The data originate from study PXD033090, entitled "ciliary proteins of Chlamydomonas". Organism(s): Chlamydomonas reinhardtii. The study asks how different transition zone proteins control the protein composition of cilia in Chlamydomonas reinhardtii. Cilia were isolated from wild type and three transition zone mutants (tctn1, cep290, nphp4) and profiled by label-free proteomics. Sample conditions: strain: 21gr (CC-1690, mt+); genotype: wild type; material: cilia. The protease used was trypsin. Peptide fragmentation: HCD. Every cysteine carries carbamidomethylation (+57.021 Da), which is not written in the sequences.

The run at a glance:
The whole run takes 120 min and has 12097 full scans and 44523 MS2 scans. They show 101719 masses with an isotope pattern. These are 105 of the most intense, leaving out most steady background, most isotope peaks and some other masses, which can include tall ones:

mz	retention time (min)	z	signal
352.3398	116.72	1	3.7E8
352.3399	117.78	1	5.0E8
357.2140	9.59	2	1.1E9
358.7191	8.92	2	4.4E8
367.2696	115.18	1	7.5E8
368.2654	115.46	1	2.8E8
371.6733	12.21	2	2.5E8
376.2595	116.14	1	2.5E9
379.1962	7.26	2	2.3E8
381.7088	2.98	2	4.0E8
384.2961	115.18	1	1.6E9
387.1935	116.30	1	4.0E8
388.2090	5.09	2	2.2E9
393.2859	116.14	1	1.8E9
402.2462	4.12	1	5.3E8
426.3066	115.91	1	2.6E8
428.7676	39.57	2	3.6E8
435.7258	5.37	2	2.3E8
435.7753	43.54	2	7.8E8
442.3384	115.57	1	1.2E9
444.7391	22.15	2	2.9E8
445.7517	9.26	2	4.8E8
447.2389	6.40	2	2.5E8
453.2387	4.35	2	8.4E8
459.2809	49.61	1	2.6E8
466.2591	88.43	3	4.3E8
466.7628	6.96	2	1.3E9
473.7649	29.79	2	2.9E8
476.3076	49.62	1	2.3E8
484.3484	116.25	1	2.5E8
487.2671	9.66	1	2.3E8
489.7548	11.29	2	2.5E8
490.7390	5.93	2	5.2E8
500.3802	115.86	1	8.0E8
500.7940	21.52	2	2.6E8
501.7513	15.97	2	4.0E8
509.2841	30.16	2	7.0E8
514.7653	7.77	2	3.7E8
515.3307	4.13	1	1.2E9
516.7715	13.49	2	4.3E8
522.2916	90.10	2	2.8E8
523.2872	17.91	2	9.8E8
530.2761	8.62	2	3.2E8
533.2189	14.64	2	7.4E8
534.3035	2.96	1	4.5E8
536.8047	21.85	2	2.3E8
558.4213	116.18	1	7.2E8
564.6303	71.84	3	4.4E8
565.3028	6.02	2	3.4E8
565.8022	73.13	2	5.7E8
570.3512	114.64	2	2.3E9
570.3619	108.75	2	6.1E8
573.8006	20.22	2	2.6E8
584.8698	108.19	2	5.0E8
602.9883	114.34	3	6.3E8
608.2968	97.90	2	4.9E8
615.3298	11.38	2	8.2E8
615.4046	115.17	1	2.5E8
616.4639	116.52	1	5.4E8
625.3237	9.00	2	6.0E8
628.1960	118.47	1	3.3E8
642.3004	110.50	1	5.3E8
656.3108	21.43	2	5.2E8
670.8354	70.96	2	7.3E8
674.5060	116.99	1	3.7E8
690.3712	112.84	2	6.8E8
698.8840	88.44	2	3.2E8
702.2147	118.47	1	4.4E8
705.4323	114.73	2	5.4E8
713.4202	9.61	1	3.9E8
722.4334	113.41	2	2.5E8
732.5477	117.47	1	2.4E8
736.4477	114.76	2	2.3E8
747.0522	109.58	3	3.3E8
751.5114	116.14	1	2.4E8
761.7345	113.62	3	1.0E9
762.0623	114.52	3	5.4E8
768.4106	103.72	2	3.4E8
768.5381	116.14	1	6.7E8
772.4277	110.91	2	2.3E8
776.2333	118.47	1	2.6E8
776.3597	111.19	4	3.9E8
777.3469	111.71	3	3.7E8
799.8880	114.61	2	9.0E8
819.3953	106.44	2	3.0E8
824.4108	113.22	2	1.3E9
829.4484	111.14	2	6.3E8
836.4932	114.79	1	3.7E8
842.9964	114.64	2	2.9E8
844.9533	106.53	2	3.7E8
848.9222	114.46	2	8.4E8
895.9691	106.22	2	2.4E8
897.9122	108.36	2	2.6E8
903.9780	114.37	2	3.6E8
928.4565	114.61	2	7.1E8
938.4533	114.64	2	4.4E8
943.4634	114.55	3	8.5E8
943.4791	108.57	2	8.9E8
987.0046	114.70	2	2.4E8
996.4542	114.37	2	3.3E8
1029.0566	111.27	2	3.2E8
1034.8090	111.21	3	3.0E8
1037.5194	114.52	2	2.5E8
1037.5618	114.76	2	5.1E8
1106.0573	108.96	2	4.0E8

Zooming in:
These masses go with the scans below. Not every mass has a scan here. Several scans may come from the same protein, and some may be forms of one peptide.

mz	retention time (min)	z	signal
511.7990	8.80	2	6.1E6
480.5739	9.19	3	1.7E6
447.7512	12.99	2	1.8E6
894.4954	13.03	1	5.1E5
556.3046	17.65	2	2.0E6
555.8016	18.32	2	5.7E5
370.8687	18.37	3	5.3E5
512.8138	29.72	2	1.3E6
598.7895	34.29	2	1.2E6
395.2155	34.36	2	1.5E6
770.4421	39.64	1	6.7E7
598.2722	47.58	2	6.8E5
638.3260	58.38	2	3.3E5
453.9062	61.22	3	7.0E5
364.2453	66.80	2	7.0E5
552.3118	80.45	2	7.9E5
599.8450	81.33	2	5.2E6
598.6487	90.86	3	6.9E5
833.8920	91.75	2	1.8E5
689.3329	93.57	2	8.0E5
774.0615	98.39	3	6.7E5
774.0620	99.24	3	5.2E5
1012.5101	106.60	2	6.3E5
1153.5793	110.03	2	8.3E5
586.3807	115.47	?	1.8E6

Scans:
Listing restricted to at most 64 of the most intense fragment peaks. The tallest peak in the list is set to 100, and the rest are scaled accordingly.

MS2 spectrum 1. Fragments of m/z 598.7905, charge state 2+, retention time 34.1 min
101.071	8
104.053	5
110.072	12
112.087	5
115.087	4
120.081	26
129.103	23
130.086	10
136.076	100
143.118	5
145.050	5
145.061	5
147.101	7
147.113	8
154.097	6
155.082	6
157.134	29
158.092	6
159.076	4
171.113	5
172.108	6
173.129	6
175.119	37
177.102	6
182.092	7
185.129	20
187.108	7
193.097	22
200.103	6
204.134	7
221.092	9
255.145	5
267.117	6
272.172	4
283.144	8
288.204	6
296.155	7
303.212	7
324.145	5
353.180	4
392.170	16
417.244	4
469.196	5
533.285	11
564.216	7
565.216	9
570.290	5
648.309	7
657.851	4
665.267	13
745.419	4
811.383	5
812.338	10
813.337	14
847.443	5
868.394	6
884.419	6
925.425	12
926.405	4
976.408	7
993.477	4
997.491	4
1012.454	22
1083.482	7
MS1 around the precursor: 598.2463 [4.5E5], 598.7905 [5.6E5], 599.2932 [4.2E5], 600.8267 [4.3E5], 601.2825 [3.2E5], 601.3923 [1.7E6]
Plausible peptides:
#1 LASGGYDQMVR (confidence 0.99)
From: Nephrocystin 3-like N-terminal domain-containing protein (CHLRE_13g563700v5, A0A2K3CZ61)
Matched peaks:
101.071,immonium Q
104.053,immonium M
112.087,immonium R-NH3
136.076,immonium Y
145.061,int(SG)
157.134,a2
158.092,y1-NH3
159.076,int(AS)
175.119,y1
185.129,b2
193.097,int(GY-CO)
221.092,int(GY)
533.285,y4
648.309,y5
811.383,y6
868.394,y7
925.425,y8
1012.454,y9
1083.482,y10

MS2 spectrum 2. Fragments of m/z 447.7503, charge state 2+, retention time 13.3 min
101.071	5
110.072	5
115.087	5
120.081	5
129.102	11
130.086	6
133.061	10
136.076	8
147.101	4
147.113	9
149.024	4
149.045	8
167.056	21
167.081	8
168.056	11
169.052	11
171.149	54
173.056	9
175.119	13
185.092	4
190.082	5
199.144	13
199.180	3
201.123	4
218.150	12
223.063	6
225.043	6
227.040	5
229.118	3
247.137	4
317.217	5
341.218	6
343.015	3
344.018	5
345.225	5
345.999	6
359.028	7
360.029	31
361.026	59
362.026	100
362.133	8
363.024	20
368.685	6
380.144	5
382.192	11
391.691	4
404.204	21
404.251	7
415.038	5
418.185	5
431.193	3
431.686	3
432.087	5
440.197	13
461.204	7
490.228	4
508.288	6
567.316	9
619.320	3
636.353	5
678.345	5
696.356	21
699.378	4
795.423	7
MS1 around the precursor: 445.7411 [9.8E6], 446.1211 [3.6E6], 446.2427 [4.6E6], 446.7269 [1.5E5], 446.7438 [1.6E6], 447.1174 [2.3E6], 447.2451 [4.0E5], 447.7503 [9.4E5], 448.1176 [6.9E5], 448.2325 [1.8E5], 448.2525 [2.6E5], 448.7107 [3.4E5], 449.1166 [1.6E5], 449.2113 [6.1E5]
Plausible peptides:
#1 VVEYSVAK (confidence 0.99)
From: GTP-binding protein YPTC1 (YPTC1, Q39571)
Matched peaks:
129.102,y1-H2O
130.086,y1-NH3
136.076,immonium Y
147.113,y1
171.149,a2
199.144,b2
201.123,y2-NH3
218.150,y2
317.217,y3
362.133,int(EYS-H2O)
380.144,int(EYS)
404.251,y4
567.316,y5
678.345,y6-H2O
696.356,y6
795.423,y7

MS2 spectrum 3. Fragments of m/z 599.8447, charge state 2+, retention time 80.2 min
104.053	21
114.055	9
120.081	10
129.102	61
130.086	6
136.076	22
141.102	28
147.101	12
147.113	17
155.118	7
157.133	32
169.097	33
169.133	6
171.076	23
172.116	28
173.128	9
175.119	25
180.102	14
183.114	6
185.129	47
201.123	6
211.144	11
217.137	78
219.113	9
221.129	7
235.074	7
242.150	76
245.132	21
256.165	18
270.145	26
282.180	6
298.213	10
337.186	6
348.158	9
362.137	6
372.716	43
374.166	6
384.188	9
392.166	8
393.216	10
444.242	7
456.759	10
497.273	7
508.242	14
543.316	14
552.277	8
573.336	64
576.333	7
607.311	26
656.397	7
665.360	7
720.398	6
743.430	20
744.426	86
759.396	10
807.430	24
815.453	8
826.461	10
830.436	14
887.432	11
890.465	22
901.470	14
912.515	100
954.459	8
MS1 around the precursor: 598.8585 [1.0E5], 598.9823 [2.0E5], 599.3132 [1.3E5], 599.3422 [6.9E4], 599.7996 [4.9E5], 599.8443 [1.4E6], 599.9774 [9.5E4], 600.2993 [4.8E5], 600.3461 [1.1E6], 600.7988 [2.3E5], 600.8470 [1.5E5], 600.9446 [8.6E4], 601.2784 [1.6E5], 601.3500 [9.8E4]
Plausible peptides:
#1 LALAAADPSLTR (confidence 0.99)
From: Nephrocystin 3-like N-terminal domain-containing protein (CHLRE_13g563700v5, A0A2K3CZ61)
Matched peaks:
157.133,a2
175.119,y1
185.129,b2
298.213,b3
573.336,y5
759.396,y7
830.436,y8
901.470,y9

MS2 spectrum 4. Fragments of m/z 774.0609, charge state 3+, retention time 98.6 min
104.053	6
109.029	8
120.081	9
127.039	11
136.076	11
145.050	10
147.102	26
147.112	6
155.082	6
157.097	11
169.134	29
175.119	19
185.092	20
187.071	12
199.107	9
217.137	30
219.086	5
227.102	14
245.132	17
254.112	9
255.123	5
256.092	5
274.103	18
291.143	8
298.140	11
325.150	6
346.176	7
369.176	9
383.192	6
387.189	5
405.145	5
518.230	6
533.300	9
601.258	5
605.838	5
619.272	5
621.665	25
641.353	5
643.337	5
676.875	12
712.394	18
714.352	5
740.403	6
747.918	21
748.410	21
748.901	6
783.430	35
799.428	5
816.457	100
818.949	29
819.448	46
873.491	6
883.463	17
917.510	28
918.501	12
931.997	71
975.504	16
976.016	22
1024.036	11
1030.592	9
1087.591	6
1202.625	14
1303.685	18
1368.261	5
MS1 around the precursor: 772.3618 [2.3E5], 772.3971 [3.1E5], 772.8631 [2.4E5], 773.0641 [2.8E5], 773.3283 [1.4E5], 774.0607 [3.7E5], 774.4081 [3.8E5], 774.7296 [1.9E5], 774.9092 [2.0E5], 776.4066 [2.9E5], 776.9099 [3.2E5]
Plausible peptides:
#1 ADSPSPEAAAAAAATAARPPGSGAVR (confidence 0.99)
From: Nephrocystin 3-like N-terminal domain-containing protein (CHLRE_13g563700v5, A0A2K3CZ61)
Matched peaks:
175.119,y1
187.071,b2
256.092,b3-H2O
274.103,b3
298.140,int(PEA)
369.176,int(SPSP)
605.838,y13^2
641.353,y14^2
676.875,y15^2
712.394,y16^2
740.403,y8
747.918,y17^2
783.430,y18^2
818.949,y19^2
819.448,y19^2+i
883.463,y20^2
931.997,y21^2
975.504,y22^2
1024.036,y23^2

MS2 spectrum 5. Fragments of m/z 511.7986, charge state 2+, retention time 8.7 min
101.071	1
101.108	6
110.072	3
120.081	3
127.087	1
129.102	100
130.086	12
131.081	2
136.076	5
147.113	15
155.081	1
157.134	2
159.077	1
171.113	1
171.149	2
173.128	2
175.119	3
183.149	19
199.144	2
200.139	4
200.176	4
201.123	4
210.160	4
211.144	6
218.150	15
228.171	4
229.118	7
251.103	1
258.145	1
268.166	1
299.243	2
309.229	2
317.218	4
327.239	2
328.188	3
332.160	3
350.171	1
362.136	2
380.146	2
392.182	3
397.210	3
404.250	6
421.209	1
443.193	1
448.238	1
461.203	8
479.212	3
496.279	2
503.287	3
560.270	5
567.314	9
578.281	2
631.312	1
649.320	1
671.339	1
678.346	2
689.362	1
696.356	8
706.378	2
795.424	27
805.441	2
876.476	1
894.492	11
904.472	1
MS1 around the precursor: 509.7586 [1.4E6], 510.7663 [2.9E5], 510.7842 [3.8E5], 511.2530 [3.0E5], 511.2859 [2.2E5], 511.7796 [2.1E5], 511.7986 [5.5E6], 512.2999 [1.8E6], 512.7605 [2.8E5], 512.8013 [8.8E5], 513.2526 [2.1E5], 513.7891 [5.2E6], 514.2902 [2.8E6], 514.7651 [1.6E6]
Against scan 2, the neutral mass is about 128.10 Da heavier. Shared peaks include that scan's y1, y2, y3, y4, y5, y6 and y7. Moved by the same mass: scan 2's b2 to 327.239 (b3 here).
Plausible peptides:
#1 KVVEYSVAK (confidence 0.99)
From: GTP-binding protein YPTC1 (YPTC1, Q39571)
Matched peaks:
101.108,a1
129.102,y1-H2O
130.086,y1-NH3
136.076,immonium Y
147.113,y1
171.113,int(VA)
171.149,int(VV-CO)
199.144,int(VV)
200.139,y2-H2O
200.176,a2
201.123,y2-NH3
210.160,b2-H2O
211.144,b2-NH3
218.150,y2
228.171,b2
229.118,int(VE)
251.103,int(YS)
258.145,int(SVA)
299.243,a3
309.229,b3-H2O
317.218,y3
327.239,b3
328.188,int(VVE)
332.160,int(YSV-H2O)
350.171,int(YSV)
362.136,int(EYS-H2O)
380.146,int(EYS)
392.182,int(VEY)
404.250,y4
421.209,int(YSVA)
479.212,int(VEYS)
503.287,prec-NH3^2
567.314,y5
678.346,y6-H2O
696.356,y6
706.378,b6
795.424,y7
805.441,b7
876.476,b8
894.492,y8

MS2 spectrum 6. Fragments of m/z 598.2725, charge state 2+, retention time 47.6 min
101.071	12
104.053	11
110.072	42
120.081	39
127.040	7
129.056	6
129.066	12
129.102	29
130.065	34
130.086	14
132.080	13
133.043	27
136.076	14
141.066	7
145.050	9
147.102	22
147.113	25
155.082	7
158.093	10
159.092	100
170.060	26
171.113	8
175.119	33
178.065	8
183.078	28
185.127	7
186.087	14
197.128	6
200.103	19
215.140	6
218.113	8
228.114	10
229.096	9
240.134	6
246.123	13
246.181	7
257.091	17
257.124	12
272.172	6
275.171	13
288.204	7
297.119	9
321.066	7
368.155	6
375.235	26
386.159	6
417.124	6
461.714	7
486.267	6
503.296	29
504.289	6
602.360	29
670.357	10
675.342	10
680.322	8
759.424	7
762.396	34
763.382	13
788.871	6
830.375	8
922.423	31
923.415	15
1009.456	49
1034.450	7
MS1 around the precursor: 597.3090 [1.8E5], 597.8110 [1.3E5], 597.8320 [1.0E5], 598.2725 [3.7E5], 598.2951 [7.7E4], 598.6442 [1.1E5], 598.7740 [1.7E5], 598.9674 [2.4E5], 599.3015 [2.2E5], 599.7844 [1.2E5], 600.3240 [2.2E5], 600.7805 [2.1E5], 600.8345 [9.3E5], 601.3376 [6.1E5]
Plausible peptides:
#1 WSCCVQSLR (confidence 0.99)
From: Nephrocystin 3-like N-terminal domain-containing protein (CHLRE_13g563700v5, A0A2K3CZ61)
Matched peaks:
101.071,immonium Q
133.043,immonium C(cam)
158.093,y1-NH3
159.092,immonium W
175.119,y1
246.123,a2
288.204,y2
375.235,y3
461.714,y7^2
486.267,y4-NH3
503.296,y4
602.360,y5
762.396,y6
922.423,y7
1009.456,y8

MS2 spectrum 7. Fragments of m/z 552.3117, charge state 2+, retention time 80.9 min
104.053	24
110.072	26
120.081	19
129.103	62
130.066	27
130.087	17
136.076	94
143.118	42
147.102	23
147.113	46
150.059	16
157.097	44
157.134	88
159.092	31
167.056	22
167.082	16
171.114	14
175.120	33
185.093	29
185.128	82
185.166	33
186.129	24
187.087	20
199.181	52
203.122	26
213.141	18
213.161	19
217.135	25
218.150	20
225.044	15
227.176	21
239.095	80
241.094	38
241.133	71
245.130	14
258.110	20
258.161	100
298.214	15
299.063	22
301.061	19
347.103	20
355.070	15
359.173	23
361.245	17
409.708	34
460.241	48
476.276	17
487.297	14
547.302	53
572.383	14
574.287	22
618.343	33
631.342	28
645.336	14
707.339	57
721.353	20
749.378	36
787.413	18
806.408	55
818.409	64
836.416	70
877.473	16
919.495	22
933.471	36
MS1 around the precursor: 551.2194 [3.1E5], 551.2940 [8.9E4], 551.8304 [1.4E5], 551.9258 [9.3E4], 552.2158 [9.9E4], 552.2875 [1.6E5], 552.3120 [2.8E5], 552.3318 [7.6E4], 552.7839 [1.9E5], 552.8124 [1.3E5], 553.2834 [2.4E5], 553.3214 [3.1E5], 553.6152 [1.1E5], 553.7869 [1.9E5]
Plausible peptides:
#1 LAIVCADLTK (confidence 0.99)
From: Nephrocystin 3-like N-terminal domain-containing protein (CHLRE_13g563700v5, A0A2K3CZ61)
Matched peaks:
129.103,y1-H2O
130.087,y1-NH3
147.113,y1
157.134,a2
185.128,b2
298.214,b3
347.103,int(CAD)
361.245,y3
476.276,y4
547.302,y5
707.339,y6
806.408,y7
919.495,y8

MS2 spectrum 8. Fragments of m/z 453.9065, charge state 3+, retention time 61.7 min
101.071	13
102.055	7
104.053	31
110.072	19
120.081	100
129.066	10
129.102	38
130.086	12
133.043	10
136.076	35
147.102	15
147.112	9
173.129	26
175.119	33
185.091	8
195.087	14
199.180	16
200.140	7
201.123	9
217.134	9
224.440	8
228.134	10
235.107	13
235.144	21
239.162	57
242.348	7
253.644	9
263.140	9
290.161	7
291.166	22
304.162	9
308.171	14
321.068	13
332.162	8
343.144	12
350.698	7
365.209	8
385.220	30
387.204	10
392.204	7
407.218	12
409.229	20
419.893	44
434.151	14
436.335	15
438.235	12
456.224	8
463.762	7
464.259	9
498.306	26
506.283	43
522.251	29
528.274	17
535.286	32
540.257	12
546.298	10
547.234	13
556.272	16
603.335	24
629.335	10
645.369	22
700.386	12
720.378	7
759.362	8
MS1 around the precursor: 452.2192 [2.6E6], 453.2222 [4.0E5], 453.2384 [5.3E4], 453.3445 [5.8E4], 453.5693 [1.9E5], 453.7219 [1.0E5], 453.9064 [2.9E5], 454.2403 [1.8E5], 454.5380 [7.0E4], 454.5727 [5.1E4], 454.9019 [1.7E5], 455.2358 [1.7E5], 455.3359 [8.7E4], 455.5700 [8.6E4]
Plausible peptides:
#1 LLCCLPPPPHR (confidence 0.99)
From: Nephrocystin 3-like N-terminal domain-containing protein (CHLRE_13g563700v5, A0A2K3CZ61)
Matched peaks:
110.072,immonium H
133.043,immonium C(cam)
175.119,y1
199.180,a2
253.644,y4^2
350.698,y6^2
387.204,b3
392.204,y3-NH3
409.229,y3
506.283,y4
547.234,b4
603.335,y5
700.386,y6

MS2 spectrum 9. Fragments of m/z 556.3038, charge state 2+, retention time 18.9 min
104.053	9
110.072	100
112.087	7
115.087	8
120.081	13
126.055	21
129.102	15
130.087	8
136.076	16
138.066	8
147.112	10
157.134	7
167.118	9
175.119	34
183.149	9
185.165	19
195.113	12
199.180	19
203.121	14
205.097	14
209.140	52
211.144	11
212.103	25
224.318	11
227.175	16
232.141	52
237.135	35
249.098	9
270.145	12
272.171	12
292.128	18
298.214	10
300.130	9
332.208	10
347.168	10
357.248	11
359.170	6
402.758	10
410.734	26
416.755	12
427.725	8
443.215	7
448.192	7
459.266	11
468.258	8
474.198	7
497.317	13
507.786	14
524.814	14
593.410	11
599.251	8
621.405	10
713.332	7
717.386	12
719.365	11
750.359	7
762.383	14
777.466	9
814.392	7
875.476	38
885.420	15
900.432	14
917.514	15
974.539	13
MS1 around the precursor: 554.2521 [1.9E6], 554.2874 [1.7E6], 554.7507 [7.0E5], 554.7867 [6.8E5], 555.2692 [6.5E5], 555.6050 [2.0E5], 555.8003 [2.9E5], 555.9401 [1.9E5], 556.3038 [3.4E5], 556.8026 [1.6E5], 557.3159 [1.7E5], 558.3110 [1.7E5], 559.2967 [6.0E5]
Plausible peptides:
#1 LLATLHDDGR with an M+1 precursor (confidence 0.80)
#2 HVIFNTPQR (confidence 0.10)
From: Nephrocystin 3-like N-terminal domain-containing protein (CHLRE_13g563700v5, A0A2K3CZ61), if the peptide is right
Matched peaks for the first candidate:
110.072,immonium H
112.087,immonium R-NH3
175.119,y1
199.180,a2
227.175,b2
232.141,y2
298.214,b3
300.130,y5^2
347.168,y3
599.251,y5

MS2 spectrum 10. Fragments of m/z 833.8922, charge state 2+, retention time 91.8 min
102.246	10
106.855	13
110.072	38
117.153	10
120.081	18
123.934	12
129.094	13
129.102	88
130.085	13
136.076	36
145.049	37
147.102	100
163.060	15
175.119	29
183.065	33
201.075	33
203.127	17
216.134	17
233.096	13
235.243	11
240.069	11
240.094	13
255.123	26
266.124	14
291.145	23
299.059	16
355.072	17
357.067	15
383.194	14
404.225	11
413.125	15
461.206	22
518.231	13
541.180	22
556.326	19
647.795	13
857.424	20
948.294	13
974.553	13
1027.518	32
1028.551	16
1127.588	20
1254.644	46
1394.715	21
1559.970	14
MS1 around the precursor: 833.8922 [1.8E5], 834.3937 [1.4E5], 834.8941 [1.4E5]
Plausible peptides:
#1 DCHGAVGLWDVGGPAR (confidence 0.90)
From: Nephrocystin 3-like N-terminal domain-containing protein (CHLRE_13g563700v5, A0A2K3CZ61)
Matched peaks:
110.072,immonium H
175.119,y1
266.124,int(HGA)
413.125,b3
541.180,b5
556.326,y6
857.424,y8
1027.518,y10
1254.644,y13

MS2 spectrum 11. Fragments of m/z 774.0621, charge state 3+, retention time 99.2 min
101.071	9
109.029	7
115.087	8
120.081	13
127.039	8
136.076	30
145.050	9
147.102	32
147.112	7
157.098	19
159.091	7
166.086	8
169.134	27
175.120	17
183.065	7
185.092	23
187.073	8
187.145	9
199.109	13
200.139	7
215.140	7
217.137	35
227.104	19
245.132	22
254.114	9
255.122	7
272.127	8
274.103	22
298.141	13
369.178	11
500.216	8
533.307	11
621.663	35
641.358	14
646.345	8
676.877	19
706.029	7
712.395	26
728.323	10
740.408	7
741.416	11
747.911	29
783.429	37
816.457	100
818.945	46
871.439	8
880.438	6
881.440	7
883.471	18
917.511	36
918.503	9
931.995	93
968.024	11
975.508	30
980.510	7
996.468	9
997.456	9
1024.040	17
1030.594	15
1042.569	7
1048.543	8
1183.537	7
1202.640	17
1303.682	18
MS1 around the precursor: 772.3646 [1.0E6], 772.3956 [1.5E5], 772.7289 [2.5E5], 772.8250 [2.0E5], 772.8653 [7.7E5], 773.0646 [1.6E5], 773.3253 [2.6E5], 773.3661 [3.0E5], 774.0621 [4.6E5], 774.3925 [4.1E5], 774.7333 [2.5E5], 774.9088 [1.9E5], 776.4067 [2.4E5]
The same precursor as scan 4. The peaks in common include that scan's y16^2, y17^2, y18^2, y19^2, y20^2, y21^2, y22^2 and y23^2.
Plausible peptides:
#1 ADSPSPEAAAAAAATAARPPGSGAVR (confidence 0.99)
From: Nephrocystin 3-like N-terminal domain-containing protein (CHLRE_13g563700v5, A0A2K3CZ61)
Matched peaks:
175.120,y1
187.073,b2
254.114,int(SPS-H2O)
272.127,int(SPS)
274.103,b3
298.141,int(PEA)
369.178,int(SPSP)
641.358,y14^2
676.877,y15^2
712.395,y16^2
740.408,y8
747.911,y17^2
783.429,y18^2
818.945,y19^2
883.471,y20^2
931.995,y21^2
975.508,y22^2
1024.040,y23^2

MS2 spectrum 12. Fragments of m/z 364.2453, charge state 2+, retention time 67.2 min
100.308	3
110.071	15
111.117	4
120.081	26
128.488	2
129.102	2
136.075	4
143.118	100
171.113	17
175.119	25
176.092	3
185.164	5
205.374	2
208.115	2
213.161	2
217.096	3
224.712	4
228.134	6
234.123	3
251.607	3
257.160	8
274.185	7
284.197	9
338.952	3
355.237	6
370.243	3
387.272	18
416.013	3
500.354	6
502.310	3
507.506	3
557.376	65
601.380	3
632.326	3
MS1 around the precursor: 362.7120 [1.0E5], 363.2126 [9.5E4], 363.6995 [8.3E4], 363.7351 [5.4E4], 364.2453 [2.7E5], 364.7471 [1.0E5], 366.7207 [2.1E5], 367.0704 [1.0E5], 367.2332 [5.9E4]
Plausible peptides:
#1 GLGLLVR (confidence 0.85)
From: Nephrocystin 3-like N-terminal domain-containing protein (CHLRE_13g563700v5, A0A2K3CZ61)
Matched peaks:
143.118,a2
171.113,b2
175.119,y1
185.164,int(LV-CO)
213.161,int(LV)
228.134,b3
257.160,y2-NH3
274.185,y2
284.197,int(LGL)
355.237,prec-H2O^2
370.243,y3-NH3
387.272,y3
500.354,y4
557.376,y5

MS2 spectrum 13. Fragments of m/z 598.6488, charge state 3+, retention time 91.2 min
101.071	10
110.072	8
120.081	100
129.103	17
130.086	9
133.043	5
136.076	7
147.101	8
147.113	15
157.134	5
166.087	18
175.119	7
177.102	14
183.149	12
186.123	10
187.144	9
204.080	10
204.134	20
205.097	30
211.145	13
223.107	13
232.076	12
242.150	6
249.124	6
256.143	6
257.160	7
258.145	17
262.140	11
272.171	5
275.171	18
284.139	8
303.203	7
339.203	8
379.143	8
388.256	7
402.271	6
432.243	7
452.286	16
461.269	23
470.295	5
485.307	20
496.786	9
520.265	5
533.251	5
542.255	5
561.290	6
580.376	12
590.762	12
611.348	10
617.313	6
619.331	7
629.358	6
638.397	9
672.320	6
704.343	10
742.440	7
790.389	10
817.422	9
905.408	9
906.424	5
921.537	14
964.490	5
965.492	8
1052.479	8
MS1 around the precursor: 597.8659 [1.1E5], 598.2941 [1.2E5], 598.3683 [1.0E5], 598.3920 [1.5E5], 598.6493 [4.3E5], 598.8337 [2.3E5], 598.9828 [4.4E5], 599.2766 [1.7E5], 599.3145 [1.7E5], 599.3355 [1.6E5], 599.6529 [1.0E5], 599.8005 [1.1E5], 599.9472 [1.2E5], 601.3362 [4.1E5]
Plausible peptides:
#1 KANTLTLFDTQEGIDK (confidence 0.99)
From: Membrane protein (CHLRE_03g162800v5, Q39583)
Matched peaks:
101.071,immonium Q
120.081,immonium F
129.103,y1-H2O
130.086,y1-NH3
147.113,y1
256.143,b5-NH3^2
262.140,y2
432.243,y4
561.290,y5
611.348,b6-H2O
617.313,b11^2
629.358,b6
672.320,y6-NH3
742.440,b7
790.389,y7
905.408,y8
1052.479,y9

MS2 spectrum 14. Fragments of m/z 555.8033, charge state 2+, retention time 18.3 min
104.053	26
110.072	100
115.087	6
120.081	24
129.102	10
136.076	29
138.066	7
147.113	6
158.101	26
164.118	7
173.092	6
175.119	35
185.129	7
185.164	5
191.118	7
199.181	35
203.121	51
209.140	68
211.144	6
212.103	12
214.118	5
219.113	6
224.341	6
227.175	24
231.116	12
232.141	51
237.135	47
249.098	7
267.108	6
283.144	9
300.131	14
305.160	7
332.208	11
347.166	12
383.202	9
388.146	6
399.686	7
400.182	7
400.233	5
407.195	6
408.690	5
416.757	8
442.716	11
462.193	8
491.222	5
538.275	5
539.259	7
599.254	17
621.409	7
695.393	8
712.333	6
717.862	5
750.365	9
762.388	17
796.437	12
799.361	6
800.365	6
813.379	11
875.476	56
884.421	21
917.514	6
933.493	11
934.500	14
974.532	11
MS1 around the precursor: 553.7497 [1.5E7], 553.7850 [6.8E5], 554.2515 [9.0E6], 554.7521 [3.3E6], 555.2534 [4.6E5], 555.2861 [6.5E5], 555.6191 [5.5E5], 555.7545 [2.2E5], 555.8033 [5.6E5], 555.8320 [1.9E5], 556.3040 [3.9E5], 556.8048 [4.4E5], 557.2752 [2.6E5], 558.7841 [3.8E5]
Plausible peptides:
#1 LLATLHDDGR (confidence 0.90)
From: Nephrocystin 3-like N-terminal domain-containing protein (CHLRE_13g563700v5, A0A2K3CZ61)
Matched peaks:
110.072,immonium H
175.119,y1
199.181,a2
227.175,b2
232.141,y2
300.131,y5^2
347.166,y3
407.195,y7^2
442.716,y8^2
462.193,y4
599.254,y5
712.333,y6
813.379,y7
884.421,y8

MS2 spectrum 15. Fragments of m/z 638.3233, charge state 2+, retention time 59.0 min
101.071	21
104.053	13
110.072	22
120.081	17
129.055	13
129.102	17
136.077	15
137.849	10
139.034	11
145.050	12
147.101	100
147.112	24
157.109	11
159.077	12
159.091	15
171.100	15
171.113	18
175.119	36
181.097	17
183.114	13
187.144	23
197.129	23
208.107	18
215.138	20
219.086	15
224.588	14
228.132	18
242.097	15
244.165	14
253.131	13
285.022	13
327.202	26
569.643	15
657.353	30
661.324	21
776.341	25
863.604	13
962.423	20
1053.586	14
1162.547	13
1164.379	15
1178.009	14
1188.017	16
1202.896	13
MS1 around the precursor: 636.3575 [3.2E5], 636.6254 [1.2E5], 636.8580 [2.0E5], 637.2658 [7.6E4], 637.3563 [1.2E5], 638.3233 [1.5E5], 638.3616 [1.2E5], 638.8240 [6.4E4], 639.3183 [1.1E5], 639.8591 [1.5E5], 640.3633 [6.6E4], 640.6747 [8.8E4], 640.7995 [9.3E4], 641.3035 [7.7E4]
Plausible peptides:
#1 LTVWDTAGQER (confidence 0.90)
From: a variant or close relative of GTP-binding protein YPTC1 (YPTC1, Q39571)
Matched peaks:
101.071,immonium Q
157.109,y1-H2O
159.091,immonium W
175.119,y1
187.144,a2
197.129,b2-H2O
215.138,b2
661.324,y6
776.341,y7
962.423,y8
1162.547,y10

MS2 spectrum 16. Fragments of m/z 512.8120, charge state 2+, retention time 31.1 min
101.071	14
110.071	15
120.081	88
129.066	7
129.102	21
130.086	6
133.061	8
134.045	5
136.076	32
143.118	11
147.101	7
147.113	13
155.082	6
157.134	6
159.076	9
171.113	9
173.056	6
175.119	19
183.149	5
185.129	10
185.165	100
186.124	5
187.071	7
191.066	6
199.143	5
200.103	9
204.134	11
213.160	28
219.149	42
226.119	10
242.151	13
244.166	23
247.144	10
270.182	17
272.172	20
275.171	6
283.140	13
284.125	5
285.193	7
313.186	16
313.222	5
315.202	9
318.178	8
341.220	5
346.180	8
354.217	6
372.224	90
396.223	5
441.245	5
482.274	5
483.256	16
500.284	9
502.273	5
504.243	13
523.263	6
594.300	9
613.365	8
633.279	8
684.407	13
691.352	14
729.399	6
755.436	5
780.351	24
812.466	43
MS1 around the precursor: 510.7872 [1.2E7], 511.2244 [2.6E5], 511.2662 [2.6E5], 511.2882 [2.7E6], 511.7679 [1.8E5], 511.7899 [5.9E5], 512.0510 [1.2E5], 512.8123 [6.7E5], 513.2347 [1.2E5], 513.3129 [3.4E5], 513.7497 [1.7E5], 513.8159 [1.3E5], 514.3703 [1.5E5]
Plausible peptides:
#1 VLGAAIQPAGK (confidence 0.99)
From: Nephrocystin 3-like N-terminal domain-containing protein (CHLRE_13g563700v5, A0A2K3CZ61)
Matched peaks:
101.071,immonium Q
129.102,y1-H2O
130.086,y1-NH3
147.113,y1
185.165,a2
186.124,y2-H2O
200.103,int(GAA)
204.134,y2
213.160,b2
226.119,int(PAG)
242.151,int(LGA)
270.182,b3
275.171,y3
313.186,int(AIQ)
313.222,a4
341.220,b4
354.217,y4-H2O
372.224,y4
483.256,y5-NH3
500.284,y5
613.365,y6
684.407,y7
755.436,y8
812.466,y9

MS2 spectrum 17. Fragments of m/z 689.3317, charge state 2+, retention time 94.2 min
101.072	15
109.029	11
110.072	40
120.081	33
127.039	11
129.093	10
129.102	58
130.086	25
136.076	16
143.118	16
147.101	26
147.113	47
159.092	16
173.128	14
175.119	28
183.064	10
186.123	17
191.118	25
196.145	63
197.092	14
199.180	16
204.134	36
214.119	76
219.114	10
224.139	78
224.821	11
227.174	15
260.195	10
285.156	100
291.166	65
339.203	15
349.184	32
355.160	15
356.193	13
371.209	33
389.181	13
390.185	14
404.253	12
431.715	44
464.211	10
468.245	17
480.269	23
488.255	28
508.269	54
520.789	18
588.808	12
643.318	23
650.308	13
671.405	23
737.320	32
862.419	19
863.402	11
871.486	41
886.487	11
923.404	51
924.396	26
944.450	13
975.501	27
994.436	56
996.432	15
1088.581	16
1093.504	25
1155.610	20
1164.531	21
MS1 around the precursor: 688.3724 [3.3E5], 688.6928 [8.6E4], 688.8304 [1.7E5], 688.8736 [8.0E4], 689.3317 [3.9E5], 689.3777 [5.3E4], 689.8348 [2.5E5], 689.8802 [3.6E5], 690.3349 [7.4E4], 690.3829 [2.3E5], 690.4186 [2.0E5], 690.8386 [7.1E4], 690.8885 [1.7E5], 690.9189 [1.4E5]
Plausible peptides:
#1 VNAVAWSWDSSR (confidence 0.99)
From: Nephrocystin 3-like N-terminal domain-containing protein (CHLRE_13g563700v5, A0A2K3CZ61)
Matched peaks:
159.092,immonium W
175.119,y1
186.123,a2
197.092,b2-NH3
214.119,b2
285.156,b3
349.184,y3
356.193,int(NAVA)
464.211,y4
737.320,y6
923.404,y7
994.436,y8
1093.504,y9
1164.531,y10

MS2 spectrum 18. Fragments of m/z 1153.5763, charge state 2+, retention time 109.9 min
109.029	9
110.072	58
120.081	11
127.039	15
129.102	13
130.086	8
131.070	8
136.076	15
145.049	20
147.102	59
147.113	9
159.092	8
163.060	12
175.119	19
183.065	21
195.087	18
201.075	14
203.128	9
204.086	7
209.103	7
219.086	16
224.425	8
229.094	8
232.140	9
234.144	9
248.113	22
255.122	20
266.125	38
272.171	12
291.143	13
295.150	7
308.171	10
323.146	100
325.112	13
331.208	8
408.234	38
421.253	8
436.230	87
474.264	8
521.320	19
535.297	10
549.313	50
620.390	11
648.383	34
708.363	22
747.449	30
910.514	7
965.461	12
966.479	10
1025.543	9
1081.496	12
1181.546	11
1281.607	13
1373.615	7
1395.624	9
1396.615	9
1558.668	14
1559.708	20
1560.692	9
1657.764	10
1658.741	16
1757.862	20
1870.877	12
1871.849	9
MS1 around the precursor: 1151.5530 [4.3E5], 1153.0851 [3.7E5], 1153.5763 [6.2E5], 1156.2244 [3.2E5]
Plausible peptides:
#1 GAHGIIVVYDVTDQ(deam)ESFNNVK (confidence 0.40)
#2 GAHGIIVVYDVTDQESFNNVK with an M+1 precursor (confidence 0.35)
From: GTP-binding protein YPTC1 (YPTC1, Q39571), if the peptide is right
Matched peaks for the first candidate:
110.072,immonium H
120.081,immonium F
129.102,y1-H2O
130.086,y1-NH3
136.076,immonium Y
147.113,y1
195.087,int(HG)
209.103,int(AH)
229.094,int(NN)
248.113,b3-H2O
266.125,b3
295.150,a4
308.171,int(HGI)
323.146,b4
408.234,a5
421.253,int(HGII)
436.230,b5
474.264,y4
521.320,a6
549.313,b6
620.390,a7
648.383,b7
708.363,y6
747.449,b8
910.514,b9
965.461,b18-NH3^2
1025.543,b10
1081.496,y9
1281.607,y11
1396.615,y12
1559.708,y13
1658.741,y14
1870.877,y16

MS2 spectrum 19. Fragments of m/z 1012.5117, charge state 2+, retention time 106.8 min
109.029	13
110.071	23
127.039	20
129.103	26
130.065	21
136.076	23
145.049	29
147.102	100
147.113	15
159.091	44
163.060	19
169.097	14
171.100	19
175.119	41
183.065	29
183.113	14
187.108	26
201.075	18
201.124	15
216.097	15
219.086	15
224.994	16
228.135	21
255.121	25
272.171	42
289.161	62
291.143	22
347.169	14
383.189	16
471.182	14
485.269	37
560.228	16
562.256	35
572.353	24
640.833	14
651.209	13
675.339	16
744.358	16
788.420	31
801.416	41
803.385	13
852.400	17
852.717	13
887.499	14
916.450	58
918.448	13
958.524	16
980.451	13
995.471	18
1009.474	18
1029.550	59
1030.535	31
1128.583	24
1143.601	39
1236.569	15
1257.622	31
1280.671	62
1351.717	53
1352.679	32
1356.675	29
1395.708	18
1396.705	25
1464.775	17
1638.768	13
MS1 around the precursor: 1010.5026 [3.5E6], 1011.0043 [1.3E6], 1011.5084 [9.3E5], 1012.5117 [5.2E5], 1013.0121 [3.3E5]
Plausible peptides:
#1 GASSDAALAHNAAVLLSADNR (confidence 0.99)
From: Nephrocystin 3-like N-terminal domain-containing protein (CHLRE_13g563700v5, A0A2K3CZ61)
Matched peaks:
110.071,immonium H
175.119,y1
216.097,b3
289.161,y2
471.182,b6-H2O
560.228,b7
562.256,y5
640.833,y12^2
675.339,y6
744.358,b9
788.420,y7
887.499,y8
916.450,b20-H2O^2
958.524,y9
995.471,b11
1029.550,y10
1143.601,y11
1280.671,y12
1351.717,y13
1464.775,y14

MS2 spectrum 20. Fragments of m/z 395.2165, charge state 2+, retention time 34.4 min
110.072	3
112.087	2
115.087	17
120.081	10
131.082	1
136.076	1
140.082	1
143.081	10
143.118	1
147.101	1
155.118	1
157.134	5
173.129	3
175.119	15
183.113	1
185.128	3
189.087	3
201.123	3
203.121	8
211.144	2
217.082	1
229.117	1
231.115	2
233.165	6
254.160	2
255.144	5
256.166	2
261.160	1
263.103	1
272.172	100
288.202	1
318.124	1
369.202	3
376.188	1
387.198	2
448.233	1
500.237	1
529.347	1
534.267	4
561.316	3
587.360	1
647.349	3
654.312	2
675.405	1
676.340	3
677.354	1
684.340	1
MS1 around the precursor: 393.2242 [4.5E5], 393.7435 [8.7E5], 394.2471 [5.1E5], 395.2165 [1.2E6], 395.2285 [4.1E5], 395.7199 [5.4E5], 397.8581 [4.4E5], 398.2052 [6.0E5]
Plausible peptides:
#1 AALFDPR (confidence 0.99)
From: Nephrocystin 3-like N-terminal domain-containing protein (CHLRE_13g563700v5, A0A2K3CZ61)
Matched peaks:
112.087,immonium R-NH3
115.087,a2
120.081,immonium F
143.081,b2
157.134,int(AL-CO)
175.119,y1
185.128,int(AL)
233.165,int(LF-CO)
254.160,y2-H2O
255.144,y2-NH3
256.166,b3
261.160,int(LF)
263.103,int(FD)
272.172,y2
376.188,int(LFD)
387.198,y3
534.267,y4
647.349,y5

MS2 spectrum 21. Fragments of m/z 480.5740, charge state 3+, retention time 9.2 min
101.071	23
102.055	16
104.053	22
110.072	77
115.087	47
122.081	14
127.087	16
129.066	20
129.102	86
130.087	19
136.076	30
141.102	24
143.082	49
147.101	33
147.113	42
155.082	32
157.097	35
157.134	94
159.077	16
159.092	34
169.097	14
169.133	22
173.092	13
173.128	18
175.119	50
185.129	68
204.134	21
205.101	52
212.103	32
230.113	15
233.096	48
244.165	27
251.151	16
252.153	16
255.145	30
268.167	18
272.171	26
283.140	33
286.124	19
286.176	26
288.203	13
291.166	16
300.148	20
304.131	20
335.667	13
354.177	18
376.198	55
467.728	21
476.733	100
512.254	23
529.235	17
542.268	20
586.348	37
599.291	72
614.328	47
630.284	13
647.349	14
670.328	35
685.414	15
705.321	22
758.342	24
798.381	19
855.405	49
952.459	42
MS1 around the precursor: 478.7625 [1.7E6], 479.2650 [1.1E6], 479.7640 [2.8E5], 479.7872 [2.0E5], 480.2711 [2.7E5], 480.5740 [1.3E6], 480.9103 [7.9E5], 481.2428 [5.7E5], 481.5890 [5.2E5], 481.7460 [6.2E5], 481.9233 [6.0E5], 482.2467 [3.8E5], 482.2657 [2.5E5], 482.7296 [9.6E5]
Plausible peptides:
#1 LATMAPGGAAGGGHSGK (confidence 0.99)
From: Nephrocystin 3-like N-terminal domain-containing protein (CHLRE_13g563700v5, A0A2K3CZ61)
Matched peaks:
101.071,int(GA-CO)
104.053,immonium M
110.072,immonium H
115.087,int(AA-CO)
127.087,int(PG-CO)
129.066,int(GA)
129.102,y1-H2O
130.087,y1-NH3
141.102,int(AP-CO)
143.082,int(AA)
147.113,y1
155.082,int(PG)
157.134,a2
169.097,int(AP)
173.092,int(AT)
185.129,b2
204.134,y2
205.101,int(TM-CO)
212.103,int(PGG)
233.096,int(TM)
268.167,b3-H2O
283.140,int(APGG)
286.124,int(ATM-H2O)
286.176,b3
291.166,y3
300.148,y7^2
304.131,int(ATM)
335.667,y8^2
354.177,int(PGGAA)
467.728,y12-H2O^2
476.733,y12^2
512.254,y13^2
542.268,y6
599.291,y7
670.328,y8
798.381,y10
855.405,y11
952.459,y12

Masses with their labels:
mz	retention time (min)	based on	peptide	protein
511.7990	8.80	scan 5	KVVEYSVAK	YPTC1
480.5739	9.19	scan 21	LATMAPGGAAGGGHSGK	Nephrocystin 3-like N-terminal domain-containing protein (A0A2K3CZ61)
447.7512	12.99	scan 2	VVEYSVAK	YPTC1
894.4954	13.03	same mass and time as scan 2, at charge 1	VVEYSVAK	YPTC1
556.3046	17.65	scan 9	LLATLHDDGR with an M+1 precursor (uncertain)	Nephrocystin 3-like N-terminal domain-containing protein (A0A2K3CZ61), if the peptide is right
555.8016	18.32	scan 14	LLATLHDDGR	Nephrocystin 3-like N-terminal domain-containing protein (A0A2K3CZ61)
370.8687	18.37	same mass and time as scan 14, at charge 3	LLATLHDDGR	Nephrocystin 3-like N-terminal domain-containing protein (A0A2K3CZ61)
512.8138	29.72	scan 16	VLGAAIQPAGK	Nephrocystin 3-like N-terminal domain-containing protein (A0A2K3CZ61)
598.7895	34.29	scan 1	LASGGYDQMVR	Nephrocystin 3-like N-terminal domain-containing protein (A0A2K3CZ61)
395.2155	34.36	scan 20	AALFDPR	Nephrocystin 3-like N-terminal domain-containing protein (A0A2K3CZ61)
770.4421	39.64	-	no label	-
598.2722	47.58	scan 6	WSCCVQSLR	Nephrocystin 3-like N-terminal domain-containing protein (A0A2K3CZ61)
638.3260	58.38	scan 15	LTVWDTAGQER	a variant or close relative of YPTC1
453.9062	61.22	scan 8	LLCCLPPPPHR	Nephrocystin 3-like N-terminal domain-containing protein (A0A2K3CZ61)
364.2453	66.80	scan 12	GLGLLVR	Nephrocystin 3-like N-terminal domain-containing protein (A0A2K3CZ61)
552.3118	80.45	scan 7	LAIVCADLTK	Nephrocystin 3-like N-terminal domain-containing protein (A0A2K3CZ61)
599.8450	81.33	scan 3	LALAAADPSLTR	Nephrocystin 3-like N-terminal domain-containing protein (A0A2K3CZ61)
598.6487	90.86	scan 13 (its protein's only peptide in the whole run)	KANTLTLFDTQEGIDK	Membrane protein (Q39583) (rests on one peptide)
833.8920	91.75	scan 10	DCHGAVGLWDVGGPAR	Nephrocystin 3-like N-terminal domain-containing protein (A0A2K3CZ61)
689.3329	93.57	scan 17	VNAVAWSWDSSR	Nephrocystin 3-like N-terminal domain-containing protein (A0A2K3CZ61)
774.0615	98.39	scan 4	ADSPSPEAAAAAAATAARPPGSGAVR	Nephrocystin 3-like N-terminal domain-containing protein (A0A2K3CZ61)
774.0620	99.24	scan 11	ADSPSPEAAAAAAATAARPPGSGAVR	Nephrocystin 3-like N-terminal domain-containing protein (A0A2K3CZ61)
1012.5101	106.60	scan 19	GASSDAALAHNAAVLLSADNR	Nephrocystin 3-like N-terminal domain-containing protein (A0A2K3CZ61)
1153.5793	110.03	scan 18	GAHGIIVVYDVTDQ(deam)ESFNNVK (only a guess)	YPTC1, if the peptide is right
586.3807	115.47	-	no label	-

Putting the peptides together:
- Scans 1, 3, 4, 6, 7, 8, 10, 11, 12, 14, 16, 17, 19, 20 and 21: 14 peptides of Nephrocystin 3-like N-terminal domain-containing protein (CHLRE_13g563700v5, A0A2K3CZ61). These scans cover residues 85-110, 730-741, 965-971, 1308-1316, 1322-1342, 1507-1517, 1822-1831, 1845-1873, 1977-1987, 2122-2137, 2150-2156 and 2202-2222 of its 2328 residues. Scan 9 may belong here too.
- Scans 2, 5 and 15: 3 peptides of GTP-binding protein YPTC1 (YPTC1, Q39571) or of its close relatives. Scan 18 may belong here too.